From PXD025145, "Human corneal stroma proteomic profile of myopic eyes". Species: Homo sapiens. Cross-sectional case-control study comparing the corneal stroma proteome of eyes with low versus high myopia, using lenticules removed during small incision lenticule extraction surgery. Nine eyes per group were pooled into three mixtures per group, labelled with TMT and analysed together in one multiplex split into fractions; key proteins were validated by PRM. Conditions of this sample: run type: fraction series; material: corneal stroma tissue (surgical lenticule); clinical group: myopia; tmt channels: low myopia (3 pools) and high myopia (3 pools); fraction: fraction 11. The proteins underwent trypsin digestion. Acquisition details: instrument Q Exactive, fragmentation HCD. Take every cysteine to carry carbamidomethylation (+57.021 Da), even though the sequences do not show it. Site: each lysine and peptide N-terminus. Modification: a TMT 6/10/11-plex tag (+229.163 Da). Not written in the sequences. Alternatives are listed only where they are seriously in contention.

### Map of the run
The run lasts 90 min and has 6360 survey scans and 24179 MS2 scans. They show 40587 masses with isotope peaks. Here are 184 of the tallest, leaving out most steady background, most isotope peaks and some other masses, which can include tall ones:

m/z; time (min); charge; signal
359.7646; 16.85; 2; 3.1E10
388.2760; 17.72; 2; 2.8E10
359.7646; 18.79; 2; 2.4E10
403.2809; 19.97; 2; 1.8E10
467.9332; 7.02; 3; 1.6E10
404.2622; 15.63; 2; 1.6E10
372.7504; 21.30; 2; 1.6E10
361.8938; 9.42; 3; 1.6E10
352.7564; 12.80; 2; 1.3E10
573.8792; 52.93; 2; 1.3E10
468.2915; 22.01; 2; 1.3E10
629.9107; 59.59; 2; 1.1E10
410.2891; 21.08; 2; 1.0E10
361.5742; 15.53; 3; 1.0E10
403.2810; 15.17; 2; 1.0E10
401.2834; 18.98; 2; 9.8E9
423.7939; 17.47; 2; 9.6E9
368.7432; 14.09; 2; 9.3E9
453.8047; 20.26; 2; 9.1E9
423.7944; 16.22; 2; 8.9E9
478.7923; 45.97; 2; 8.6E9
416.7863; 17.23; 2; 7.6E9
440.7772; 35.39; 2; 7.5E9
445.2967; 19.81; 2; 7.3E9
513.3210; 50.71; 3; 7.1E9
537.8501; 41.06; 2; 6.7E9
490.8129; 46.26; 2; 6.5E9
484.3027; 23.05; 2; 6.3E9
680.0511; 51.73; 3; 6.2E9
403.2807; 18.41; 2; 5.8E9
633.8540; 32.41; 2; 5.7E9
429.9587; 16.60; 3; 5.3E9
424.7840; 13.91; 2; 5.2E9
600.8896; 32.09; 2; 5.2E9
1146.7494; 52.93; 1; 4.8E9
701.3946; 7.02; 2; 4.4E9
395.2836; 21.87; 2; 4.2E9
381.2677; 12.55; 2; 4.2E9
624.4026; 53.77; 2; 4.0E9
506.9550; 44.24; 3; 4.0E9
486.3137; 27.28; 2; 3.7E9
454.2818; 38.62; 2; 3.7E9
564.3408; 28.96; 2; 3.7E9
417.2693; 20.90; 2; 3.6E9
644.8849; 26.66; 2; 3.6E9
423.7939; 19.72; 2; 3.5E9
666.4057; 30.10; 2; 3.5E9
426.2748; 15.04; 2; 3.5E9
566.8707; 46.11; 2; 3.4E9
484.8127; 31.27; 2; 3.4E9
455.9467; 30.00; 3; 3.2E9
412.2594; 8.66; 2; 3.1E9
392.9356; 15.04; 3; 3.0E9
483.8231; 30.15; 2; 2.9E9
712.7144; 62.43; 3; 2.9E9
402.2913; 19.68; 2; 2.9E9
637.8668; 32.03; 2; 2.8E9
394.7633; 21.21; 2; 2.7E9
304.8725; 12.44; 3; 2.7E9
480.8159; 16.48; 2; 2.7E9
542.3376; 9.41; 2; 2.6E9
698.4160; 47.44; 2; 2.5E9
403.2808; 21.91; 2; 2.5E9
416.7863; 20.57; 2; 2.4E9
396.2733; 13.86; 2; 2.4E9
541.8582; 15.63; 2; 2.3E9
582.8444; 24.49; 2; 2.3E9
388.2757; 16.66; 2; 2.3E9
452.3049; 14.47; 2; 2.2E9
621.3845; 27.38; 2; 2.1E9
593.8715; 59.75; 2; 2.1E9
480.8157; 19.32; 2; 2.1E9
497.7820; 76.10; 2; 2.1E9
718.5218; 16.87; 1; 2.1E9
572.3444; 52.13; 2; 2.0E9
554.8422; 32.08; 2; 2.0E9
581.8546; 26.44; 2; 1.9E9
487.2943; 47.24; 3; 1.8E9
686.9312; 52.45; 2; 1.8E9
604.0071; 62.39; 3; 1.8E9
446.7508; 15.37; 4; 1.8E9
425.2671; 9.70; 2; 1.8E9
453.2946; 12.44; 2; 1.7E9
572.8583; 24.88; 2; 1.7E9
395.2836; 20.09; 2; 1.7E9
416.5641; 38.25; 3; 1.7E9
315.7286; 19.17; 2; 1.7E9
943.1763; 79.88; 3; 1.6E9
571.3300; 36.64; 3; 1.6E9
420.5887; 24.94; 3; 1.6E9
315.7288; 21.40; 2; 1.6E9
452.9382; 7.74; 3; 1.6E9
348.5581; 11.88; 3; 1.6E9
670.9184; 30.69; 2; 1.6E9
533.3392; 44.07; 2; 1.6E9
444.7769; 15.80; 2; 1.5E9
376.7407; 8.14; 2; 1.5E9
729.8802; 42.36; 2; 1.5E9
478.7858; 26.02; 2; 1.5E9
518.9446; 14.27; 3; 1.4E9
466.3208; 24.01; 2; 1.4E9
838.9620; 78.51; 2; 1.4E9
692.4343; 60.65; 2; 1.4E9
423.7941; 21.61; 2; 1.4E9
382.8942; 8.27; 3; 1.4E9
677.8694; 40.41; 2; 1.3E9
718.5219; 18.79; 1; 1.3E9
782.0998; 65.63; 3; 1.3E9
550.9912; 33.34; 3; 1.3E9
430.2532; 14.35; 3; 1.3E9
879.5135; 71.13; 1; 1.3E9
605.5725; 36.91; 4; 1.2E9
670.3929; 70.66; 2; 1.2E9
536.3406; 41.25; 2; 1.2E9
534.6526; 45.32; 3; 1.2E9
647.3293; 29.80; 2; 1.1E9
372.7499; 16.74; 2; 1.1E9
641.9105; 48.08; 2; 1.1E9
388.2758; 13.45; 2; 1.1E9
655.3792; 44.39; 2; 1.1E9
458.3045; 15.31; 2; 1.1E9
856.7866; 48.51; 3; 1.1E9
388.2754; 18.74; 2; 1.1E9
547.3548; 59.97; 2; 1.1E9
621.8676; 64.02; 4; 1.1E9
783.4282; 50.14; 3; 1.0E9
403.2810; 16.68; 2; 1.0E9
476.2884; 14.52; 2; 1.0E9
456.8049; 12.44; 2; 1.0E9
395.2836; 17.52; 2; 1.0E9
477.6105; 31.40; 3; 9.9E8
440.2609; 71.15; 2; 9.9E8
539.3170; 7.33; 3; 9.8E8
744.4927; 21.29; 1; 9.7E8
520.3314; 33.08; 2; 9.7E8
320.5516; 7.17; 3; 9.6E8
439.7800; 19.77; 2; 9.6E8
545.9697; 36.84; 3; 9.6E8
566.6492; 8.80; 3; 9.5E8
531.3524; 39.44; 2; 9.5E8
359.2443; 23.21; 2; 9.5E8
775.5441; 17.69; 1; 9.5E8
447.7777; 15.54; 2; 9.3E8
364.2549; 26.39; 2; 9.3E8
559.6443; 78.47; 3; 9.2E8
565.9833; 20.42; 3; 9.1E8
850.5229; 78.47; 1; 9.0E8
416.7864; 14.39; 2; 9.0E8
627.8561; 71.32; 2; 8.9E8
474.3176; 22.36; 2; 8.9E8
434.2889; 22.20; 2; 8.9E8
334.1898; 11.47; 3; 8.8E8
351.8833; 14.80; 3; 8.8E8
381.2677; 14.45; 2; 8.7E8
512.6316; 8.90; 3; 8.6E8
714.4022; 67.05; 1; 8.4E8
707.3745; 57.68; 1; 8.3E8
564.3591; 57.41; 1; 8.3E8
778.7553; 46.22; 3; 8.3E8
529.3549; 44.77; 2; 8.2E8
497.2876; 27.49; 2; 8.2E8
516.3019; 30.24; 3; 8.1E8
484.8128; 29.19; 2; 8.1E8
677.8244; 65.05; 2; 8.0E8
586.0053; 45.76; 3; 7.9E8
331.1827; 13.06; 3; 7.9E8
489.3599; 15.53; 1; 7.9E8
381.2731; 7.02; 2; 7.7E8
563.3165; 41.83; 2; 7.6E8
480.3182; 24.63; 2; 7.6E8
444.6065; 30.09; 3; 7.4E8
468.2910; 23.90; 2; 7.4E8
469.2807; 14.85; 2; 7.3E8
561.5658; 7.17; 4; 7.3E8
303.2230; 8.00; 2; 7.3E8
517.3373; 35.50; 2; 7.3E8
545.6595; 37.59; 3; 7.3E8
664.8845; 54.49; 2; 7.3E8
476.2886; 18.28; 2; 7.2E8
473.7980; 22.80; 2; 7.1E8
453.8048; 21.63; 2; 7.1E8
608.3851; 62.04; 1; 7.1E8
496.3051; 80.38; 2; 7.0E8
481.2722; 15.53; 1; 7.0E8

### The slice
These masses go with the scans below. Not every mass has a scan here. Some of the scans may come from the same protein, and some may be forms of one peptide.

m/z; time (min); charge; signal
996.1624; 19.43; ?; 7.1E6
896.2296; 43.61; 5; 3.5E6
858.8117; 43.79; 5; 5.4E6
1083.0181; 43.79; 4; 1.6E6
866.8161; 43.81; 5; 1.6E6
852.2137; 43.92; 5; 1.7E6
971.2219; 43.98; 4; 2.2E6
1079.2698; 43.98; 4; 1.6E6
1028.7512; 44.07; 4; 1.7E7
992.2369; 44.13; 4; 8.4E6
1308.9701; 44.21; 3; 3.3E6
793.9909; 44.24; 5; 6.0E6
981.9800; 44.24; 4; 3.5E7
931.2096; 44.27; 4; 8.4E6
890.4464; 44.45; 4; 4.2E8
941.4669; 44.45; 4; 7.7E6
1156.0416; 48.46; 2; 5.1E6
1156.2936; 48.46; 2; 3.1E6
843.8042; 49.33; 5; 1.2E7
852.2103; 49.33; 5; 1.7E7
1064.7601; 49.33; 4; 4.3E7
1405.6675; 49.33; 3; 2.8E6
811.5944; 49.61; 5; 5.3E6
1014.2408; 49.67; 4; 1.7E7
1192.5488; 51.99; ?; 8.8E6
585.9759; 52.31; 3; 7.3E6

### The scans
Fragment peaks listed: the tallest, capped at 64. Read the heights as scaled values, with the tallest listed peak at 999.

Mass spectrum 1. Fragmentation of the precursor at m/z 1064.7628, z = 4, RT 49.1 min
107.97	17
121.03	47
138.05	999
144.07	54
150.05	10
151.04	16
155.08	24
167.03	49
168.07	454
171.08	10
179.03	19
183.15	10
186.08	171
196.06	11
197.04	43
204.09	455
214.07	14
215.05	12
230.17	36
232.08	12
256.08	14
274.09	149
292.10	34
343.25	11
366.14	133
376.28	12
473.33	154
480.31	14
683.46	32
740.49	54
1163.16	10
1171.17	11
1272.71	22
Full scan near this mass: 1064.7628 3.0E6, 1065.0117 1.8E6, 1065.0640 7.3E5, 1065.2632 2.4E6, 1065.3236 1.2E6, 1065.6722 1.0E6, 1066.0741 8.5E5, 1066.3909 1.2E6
Best candidate: LHINHNN(+1913.68)LTESVGPLPK picked at isotope +1
Probability: 0.90
Runners-up: none
Peak annotations:
y1	376.28
y2	473.33
y4	683.46
y5	740.49
b1	343.25
b2	480.31
oxonium HexNAc fragment	138.05
oxonium HexNAc fragment	144.07
oxonium HexNAc-2H2O	168.07
oxonium HexNAc-H2O	186.08
oxonium HexNAc	204.09
oxonium NeuAc-H2O	274.09
oxonium NeuAc	292.10
oxonium HexHexNAc	366.14
Y0(2+)	1171.17
Y1(2+)	1272.71
int. GP	155.08
cleaved tag	230.17

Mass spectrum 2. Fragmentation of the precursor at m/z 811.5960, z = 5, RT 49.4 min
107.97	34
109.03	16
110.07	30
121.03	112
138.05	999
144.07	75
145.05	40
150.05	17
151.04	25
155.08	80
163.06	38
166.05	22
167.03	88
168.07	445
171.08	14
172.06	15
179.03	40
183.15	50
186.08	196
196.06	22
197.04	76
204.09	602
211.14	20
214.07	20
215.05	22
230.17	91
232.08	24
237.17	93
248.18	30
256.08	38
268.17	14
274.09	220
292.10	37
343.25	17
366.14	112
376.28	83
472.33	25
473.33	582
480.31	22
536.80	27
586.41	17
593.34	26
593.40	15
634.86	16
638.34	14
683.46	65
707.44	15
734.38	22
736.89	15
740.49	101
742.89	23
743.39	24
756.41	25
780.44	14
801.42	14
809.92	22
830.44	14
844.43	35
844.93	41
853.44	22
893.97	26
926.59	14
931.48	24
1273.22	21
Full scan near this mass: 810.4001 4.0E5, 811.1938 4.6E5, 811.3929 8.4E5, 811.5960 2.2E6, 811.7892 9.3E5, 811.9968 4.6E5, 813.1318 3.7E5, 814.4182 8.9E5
Best candidate: no confident match

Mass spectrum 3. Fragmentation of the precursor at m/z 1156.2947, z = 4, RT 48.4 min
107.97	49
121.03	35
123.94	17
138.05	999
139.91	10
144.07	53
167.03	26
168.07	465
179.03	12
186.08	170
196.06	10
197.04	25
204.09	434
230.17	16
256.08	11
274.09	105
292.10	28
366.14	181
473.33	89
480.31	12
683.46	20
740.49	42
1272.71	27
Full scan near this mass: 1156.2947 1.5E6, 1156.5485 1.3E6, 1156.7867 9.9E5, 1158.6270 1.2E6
Best candidate: no peptide assigned

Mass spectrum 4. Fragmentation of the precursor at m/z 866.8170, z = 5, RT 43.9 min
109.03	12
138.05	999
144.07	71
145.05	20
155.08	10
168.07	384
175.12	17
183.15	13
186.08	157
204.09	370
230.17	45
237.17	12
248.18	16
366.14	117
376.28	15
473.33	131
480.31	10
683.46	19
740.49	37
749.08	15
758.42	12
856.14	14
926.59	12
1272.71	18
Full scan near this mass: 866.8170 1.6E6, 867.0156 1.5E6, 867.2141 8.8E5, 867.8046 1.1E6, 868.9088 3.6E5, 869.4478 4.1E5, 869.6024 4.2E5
Best candidate: unassigned

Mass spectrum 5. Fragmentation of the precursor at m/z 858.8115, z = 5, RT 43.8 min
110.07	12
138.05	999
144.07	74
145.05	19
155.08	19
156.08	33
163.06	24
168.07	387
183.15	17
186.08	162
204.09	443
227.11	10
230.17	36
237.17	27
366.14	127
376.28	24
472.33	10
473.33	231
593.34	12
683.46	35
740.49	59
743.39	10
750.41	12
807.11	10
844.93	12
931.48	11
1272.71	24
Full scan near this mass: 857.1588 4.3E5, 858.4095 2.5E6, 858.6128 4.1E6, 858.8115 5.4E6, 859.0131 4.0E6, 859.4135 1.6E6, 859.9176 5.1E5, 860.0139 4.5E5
Best candidate: no confident match

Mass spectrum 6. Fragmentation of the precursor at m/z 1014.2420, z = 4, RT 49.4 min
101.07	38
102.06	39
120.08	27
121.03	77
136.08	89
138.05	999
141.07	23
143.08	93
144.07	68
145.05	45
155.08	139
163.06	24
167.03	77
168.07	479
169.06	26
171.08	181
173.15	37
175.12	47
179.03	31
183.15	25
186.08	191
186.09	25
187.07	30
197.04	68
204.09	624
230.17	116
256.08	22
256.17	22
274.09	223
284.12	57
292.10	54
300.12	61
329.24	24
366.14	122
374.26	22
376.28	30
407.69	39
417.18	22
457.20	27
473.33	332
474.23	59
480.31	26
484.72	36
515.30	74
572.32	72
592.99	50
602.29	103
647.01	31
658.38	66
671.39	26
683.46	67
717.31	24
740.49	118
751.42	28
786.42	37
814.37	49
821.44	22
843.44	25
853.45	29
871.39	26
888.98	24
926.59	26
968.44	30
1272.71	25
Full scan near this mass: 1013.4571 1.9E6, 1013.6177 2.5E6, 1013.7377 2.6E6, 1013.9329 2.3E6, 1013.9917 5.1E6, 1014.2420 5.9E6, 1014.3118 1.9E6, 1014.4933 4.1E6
Best candidate: unknown

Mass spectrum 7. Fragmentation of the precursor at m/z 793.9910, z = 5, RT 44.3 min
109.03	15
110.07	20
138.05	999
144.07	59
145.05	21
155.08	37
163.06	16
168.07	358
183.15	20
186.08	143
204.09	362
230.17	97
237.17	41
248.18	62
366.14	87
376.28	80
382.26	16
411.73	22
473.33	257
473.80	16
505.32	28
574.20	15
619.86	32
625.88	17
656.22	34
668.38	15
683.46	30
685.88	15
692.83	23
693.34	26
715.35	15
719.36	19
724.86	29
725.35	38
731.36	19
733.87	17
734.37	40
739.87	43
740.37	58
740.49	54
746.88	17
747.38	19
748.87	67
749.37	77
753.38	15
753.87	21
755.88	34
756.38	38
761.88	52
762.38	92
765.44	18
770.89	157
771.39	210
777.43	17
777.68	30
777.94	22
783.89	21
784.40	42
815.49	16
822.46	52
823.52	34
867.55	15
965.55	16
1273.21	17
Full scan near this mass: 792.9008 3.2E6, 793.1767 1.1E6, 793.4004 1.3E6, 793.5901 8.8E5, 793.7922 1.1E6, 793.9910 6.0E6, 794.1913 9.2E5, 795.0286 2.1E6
Best candidate: no confident match

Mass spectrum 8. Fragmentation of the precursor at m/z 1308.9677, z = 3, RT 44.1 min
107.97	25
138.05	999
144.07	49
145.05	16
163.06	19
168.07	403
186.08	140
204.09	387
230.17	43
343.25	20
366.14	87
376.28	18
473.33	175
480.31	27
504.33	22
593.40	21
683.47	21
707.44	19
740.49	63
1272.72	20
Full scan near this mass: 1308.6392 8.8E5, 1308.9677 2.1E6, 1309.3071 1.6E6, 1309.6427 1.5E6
Best candidate: unassigned

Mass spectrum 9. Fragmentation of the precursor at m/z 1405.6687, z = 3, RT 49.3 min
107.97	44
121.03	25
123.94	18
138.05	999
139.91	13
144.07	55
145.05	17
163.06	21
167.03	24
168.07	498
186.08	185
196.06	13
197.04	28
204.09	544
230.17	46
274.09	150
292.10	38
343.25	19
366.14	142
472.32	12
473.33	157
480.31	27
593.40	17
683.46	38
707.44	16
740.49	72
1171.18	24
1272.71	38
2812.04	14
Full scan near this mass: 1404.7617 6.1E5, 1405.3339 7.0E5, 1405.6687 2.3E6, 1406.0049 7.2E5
Best candidate: LHINHNN(+1872.65)LTESVGPLPK picked at isotope +1
Probability: 0.90
Runners-up: none
Peak annotations:
y2	473.33
y4	683.46
y5	740.49
b1	343.25
b2	480.31
b3	593.40
b4	707.44
oxonium HexNAc fragment	138.05
oxonium HexNAc fragment	144.07
oxonium HexNAc-2H2O	168.07
oxonium HexNAc-H2O	186.08
oxonium HexNAc	204.09
oxonium NeuAc-H2O	274.09
oxonium NeuAc	292.10
oxonium HexHexNAc	366.14
Y0(2+)	1171.18
Y1(2+)	1272.71
cleaved tag	230.17

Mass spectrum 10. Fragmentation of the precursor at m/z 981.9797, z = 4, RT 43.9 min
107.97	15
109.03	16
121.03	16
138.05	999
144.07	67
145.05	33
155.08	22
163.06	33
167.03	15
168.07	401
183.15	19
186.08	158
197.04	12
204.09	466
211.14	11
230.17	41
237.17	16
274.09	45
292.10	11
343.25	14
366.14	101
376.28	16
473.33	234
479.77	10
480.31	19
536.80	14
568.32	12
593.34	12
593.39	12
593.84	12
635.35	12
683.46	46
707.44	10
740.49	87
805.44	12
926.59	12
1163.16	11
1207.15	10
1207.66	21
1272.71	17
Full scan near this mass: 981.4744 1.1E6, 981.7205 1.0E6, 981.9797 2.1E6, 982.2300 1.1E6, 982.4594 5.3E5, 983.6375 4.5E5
Best candidate: unidentified

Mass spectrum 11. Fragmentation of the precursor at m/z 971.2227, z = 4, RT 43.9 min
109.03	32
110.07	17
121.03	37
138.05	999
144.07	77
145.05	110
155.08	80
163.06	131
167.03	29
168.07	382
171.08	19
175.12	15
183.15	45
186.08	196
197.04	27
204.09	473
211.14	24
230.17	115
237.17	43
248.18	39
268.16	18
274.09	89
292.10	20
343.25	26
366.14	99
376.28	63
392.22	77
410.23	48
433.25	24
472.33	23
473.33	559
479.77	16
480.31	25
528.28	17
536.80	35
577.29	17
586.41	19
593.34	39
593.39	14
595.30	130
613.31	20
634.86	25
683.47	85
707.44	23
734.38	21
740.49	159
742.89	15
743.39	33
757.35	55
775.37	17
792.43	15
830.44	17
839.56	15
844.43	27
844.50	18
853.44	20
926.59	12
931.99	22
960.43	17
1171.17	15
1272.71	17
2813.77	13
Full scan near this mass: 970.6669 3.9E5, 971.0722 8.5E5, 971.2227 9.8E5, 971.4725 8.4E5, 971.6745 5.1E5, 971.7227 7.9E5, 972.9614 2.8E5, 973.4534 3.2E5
Best candidate: LHINHNNLTESVGPLPK plus an N-glycan near 1541 Da; its composition is open
Probability: 0.90
Runners-up: none
Peak annotations:
y1	376.28
y2	473.33
y2(2+)	237.17
y3	586.41
y4	683.47
y5	740.49
y7	926.59
b1	343.25
b2	480.31
b3	593.39
b4	707.44
b5	844.50
b6(2+)	479.77
b7(2+)	536.80
b8(2+)	593.34
b7-17(2+)	528.28
b9-18(2+)	634.86
b11-18(2+)	742.89
b12-18(2+)	792.43
oxonium HexNAc fragment	138.05
oxonium HexNAc fragment	144.07
oxonium HexNAc-2H2O	168.07
oxonium HexNAc-H2O	186.08
oxonium HexNAc	204.09
oxonium HexHexNAc	366.14
Y0(2+)	1171.17
Y1(2+)	1272.71
int. GP	155.08
int. PL-28	183.15
int. PL	211.14
int. GPL	268.16
Imm-H	110.07
cleaved tag	230.17

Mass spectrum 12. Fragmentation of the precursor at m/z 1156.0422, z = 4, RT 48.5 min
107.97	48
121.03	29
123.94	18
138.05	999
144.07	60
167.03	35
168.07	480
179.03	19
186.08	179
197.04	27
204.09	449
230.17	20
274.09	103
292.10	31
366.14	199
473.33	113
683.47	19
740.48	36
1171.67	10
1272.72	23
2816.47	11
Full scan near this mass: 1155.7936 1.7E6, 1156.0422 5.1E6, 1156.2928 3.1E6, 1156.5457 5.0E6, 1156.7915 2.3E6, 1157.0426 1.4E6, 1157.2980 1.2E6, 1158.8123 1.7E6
Best candidate: unidentified

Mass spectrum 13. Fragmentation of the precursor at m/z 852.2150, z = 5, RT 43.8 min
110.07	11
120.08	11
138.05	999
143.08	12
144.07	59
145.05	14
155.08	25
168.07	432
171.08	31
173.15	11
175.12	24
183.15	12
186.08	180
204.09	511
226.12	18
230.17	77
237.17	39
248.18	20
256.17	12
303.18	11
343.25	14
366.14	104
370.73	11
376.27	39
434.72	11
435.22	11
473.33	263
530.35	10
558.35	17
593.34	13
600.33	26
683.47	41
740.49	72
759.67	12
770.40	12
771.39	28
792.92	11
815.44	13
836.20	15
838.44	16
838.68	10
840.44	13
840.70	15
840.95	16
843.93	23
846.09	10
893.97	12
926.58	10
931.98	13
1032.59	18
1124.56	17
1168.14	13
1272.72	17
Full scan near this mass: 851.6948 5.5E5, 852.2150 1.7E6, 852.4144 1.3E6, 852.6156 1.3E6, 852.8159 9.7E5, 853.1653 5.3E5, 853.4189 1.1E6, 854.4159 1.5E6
Best candidate: unknown

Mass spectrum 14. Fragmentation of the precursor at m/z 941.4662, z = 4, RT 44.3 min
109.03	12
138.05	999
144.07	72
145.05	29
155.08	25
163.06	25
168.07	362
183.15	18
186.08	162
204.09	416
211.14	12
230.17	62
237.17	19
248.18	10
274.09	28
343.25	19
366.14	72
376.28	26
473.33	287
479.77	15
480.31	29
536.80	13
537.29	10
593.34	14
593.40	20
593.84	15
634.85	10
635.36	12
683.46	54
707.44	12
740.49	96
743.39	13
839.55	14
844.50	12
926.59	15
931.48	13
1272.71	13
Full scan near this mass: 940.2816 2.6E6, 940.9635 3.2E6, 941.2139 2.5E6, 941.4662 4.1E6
Best candidate: no reliable match

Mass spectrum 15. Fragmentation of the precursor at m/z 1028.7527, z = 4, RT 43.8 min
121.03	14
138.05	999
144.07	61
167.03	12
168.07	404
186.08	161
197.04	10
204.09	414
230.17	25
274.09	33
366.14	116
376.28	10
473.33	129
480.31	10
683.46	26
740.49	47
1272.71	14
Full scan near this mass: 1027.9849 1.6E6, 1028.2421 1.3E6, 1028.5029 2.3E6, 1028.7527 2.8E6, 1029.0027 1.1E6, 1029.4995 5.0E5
Best candidate: no peptide assigned

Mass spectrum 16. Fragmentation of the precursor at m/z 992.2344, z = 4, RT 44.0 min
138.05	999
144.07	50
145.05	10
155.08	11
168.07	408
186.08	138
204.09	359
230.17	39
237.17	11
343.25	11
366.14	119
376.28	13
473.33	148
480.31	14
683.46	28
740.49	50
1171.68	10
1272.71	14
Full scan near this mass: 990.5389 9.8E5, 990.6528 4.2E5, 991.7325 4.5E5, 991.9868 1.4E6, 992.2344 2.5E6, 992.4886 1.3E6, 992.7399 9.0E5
Best candidate: unknown

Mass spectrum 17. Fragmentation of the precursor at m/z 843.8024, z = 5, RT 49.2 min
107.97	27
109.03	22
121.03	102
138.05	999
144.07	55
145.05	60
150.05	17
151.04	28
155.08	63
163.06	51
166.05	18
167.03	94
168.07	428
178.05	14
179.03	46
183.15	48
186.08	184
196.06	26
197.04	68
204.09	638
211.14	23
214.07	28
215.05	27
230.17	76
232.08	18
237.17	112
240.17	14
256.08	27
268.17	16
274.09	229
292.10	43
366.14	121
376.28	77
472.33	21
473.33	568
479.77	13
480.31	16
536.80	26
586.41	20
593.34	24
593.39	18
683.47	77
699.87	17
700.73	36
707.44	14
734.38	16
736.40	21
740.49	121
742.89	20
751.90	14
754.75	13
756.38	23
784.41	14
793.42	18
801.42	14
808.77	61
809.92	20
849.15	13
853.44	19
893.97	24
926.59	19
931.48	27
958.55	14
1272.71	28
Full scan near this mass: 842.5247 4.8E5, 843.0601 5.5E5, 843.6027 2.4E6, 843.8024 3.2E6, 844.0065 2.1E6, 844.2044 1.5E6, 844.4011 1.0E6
Best candidate: no confident match

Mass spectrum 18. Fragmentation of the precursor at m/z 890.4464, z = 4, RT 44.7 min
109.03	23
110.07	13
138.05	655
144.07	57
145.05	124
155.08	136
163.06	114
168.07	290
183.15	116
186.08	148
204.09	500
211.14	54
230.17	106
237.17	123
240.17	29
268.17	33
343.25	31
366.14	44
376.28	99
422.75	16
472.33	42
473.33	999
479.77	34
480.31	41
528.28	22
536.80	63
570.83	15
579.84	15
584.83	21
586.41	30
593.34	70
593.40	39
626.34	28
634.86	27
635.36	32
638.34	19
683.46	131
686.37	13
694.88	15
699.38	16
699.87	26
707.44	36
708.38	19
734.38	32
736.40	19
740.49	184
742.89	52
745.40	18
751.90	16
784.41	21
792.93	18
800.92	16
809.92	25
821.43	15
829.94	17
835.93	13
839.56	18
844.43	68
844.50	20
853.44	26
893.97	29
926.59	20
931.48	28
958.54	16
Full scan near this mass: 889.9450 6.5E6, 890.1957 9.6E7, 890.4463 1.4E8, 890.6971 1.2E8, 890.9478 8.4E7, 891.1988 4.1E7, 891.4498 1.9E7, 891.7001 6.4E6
Best candidate: no confident match

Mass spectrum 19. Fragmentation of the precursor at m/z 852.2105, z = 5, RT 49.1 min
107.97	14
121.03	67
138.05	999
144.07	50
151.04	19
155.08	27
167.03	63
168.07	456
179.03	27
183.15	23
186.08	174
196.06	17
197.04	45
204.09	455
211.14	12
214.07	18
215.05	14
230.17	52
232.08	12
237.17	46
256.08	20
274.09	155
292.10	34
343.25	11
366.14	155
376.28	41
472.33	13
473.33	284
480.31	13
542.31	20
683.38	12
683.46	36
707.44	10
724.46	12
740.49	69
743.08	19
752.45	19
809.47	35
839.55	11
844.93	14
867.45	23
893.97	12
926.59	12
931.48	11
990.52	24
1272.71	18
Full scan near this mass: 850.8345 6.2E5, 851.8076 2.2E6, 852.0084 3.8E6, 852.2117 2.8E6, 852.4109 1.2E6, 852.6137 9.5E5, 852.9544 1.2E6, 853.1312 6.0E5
Best candidate: no peptide assigned

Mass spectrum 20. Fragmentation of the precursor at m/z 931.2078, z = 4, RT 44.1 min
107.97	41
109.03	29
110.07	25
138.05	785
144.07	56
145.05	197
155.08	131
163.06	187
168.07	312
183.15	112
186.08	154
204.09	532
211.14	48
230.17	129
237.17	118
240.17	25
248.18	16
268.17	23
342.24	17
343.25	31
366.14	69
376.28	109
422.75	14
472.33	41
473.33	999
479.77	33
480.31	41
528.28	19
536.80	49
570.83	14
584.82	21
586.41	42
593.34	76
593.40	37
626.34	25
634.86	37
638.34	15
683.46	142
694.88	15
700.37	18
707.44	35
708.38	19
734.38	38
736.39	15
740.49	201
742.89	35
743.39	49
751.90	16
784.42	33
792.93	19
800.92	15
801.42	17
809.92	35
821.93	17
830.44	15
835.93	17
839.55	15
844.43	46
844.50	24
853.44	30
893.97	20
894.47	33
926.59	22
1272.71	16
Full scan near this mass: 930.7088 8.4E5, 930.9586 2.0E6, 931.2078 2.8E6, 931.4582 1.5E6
Best candidate: none found

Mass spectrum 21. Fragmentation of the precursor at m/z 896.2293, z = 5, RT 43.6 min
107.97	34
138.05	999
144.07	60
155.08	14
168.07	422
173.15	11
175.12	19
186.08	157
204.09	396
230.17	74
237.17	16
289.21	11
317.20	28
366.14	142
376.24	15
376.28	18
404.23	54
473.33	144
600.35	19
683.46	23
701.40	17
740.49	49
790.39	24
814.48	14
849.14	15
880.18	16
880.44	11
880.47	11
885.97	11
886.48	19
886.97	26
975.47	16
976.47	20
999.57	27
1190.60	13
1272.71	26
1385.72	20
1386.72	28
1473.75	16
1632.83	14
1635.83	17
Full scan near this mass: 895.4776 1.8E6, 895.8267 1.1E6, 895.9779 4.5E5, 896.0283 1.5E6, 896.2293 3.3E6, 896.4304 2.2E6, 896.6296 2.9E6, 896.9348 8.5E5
Best candidate: unknown

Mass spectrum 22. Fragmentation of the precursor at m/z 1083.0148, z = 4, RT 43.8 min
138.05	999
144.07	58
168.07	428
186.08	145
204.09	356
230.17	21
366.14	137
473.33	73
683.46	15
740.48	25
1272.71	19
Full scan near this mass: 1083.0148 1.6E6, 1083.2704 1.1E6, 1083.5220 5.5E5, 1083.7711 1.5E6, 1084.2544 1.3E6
Best candidate: unknown

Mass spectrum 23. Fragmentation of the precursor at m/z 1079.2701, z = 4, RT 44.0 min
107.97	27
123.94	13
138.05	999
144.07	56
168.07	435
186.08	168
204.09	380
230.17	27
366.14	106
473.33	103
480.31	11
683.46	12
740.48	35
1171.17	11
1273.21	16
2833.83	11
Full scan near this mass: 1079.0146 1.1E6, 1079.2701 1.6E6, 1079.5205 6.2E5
Best candidate: unknown

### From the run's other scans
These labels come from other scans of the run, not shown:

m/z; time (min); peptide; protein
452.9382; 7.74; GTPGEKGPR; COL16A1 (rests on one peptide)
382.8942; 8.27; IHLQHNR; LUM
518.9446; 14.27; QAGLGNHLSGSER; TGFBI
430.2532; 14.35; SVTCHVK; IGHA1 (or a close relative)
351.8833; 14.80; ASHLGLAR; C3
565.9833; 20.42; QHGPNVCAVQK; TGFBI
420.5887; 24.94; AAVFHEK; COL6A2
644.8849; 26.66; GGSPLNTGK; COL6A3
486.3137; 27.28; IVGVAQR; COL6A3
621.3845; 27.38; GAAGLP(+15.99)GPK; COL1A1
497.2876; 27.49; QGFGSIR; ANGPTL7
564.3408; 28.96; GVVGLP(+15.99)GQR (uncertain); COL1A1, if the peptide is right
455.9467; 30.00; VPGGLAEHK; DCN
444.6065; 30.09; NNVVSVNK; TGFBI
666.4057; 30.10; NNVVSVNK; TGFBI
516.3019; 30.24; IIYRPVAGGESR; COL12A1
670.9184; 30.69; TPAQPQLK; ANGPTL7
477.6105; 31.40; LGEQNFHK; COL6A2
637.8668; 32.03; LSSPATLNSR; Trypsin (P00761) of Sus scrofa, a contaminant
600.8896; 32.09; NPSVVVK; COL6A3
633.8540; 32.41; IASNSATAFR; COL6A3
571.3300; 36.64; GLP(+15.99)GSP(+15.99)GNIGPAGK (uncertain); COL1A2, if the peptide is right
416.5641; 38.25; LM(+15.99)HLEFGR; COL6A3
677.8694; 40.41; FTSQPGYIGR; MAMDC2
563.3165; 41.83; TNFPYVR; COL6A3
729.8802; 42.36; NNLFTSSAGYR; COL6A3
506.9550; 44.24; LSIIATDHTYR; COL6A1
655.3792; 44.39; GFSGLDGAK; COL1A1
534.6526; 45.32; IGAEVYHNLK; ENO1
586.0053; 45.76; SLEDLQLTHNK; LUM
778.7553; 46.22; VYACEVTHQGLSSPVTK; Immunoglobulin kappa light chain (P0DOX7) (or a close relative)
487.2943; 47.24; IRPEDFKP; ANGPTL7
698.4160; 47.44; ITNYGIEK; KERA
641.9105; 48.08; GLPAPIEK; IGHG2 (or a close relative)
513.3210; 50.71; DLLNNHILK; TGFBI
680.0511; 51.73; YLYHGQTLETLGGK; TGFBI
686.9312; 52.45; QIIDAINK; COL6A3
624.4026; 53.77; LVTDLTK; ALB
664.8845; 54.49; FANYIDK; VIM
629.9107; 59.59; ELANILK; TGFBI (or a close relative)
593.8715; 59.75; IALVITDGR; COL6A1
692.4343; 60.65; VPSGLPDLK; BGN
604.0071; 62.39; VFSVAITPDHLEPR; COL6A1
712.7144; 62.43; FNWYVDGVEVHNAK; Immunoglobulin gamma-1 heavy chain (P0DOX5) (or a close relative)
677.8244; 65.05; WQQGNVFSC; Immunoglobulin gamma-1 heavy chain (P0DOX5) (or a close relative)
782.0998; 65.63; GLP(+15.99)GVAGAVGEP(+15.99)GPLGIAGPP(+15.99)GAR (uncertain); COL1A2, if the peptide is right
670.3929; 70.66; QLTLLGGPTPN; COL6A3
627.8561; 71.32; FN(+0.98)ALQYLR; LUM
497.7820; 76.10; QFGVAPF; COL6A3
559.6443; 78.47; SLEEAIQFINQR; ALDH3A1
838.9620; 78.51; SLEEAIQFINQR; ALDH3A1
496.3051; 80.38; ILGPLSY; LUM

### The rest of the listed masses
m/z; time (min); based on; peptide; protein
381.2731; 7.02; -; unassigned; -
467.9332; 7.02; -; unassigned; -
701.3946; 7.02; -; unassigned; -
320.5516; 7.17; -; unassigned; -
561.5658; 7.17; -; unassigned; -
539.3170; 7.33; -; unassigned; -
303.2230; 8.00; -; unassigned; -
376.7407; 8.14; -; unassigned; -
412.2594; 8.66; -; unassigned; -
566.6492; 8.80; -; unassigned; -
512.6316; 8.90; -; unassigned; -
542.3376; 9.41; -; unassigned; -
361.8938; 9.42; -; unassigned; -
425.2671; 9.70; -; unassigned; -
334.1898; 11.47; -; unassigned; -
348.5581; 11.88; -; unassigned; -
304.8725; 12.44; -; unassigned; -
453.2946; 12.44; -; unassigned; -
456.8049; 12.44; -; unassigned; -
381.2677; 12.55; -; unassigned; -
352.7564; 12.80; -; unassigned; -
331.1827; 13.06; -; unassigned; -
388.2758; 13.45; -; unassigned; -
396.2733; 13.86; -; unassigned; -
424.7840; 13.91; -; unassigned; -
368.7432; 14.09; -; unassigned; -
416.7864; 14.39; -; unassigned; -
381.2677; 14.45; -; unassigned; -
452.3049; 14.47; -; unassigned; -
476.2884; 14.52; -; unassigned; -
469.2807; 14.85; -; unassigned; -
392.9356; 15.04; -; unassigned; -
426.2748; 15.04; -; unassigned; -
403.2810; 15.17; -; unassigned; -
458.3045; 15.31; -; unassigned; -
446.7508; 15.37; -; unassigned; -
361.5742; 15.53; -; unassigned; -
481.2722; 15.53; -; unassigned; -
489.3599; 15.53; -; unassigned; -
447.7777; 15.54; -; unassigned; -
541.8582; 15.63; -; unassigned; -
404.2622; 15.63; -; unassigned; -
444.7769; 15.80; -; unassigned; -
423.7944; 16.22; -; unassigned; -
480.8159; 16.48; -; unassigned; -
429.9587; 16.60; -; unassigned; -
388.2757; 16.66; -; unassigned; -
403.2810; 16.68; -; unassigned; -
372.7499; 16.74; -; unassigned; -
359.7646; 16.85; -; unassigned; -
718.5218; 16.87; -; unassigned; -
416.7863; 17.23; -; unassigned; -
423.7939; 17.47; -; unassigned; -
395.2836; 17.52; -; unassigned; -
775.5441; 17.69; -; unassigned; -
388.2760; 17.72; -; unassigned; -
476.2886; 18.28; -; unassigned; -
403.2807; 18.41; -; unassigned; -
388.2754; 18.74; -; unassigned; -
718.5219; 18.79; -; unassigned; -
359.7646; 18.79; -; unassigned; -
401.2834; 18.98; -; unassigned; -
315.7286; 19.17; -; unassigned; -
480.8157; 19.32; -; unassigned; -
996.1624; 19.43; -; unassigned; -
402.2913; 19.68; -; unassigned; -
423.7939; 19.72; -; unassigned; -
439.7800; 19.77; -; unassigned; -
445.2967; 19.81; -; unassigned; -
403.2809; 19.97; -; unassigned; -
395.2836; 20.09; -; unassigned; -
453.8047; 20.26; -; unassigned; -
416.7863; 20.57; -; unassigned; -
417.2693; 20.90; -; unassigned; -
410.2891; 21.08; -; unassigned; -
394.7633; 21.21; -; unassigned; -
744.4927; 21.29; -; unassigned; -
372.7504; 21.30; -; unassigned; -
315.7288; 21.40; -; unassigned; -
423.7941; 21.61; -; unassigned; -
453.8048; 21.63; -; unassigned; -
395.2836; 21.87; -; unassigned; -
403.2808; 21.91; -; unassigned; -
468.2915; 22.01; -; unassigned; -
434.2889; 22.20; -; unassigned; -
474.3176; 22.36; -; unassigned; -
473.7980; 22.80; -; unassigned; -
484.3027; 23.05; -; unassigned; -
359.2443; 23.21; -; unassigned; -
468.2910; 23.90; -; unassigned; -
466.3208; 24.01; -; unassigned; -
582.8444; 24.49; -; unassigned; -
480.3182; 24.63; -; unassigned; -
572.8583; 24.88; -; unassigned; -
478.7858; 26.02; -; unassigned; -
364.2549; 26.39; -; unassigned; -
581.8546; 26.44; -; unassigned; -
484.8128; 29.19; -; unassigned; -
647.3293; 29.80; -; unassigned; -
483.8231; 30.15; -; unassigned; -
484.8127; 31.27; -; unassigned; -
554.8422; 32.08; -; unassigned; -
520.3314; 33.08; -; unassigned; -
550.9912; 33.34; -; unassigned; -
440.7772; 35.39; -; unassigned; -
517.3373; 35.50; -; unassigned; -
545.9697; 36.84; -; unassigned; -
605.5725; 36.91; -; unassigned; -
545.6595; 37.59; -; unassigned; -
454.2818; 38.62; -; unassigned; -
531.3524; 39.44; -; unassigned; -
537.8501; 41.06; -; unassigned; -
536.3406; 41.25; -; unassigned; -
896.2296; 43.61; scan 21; unassigned; -
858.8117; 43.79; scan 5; unassigned; -
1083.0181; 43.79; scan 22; unassigned; -
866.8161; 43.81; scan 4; unassigned; -
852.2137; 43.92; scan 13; unassigned; -
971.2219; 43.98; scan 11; LHINHNNLTESVGPLPK carrying about 1541 Da of N-glycan of unsettled composition; LUM
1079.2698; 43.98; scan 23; unassigned; -
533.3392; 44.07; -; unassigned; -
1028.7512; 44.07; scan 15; unassigned; -
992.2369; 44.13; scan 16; unassigned; -
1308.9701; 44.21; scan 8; unassigned; -
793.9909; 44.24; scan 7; unassigned; -
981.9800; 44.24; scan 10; unassigned; -
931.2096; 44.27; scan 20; unassigned; -
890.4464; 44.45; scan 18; unassigned; -
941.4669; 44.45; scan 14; unassigned; -
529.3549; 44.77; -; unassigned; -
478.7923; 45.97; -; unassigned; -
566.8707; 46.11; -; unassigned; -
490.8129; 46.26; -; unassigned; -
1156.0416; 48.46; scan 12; unassigned; -
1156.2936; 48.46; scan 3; unassigned; -
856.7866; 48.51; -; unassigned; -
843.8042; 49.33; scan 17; unassigned; -
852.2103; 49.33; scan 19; unassigned; -
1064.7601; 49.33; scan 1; LHINHNN(+1913.68)LTESVGPLPK picked at isotope +1; LUM
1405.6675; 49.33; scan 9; LHINHNN(+1872.65)LTESVGPLPK picked at isotope +1; LUM
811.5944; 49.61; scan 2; unassigned; -
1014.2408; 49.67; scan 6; unassigned; -
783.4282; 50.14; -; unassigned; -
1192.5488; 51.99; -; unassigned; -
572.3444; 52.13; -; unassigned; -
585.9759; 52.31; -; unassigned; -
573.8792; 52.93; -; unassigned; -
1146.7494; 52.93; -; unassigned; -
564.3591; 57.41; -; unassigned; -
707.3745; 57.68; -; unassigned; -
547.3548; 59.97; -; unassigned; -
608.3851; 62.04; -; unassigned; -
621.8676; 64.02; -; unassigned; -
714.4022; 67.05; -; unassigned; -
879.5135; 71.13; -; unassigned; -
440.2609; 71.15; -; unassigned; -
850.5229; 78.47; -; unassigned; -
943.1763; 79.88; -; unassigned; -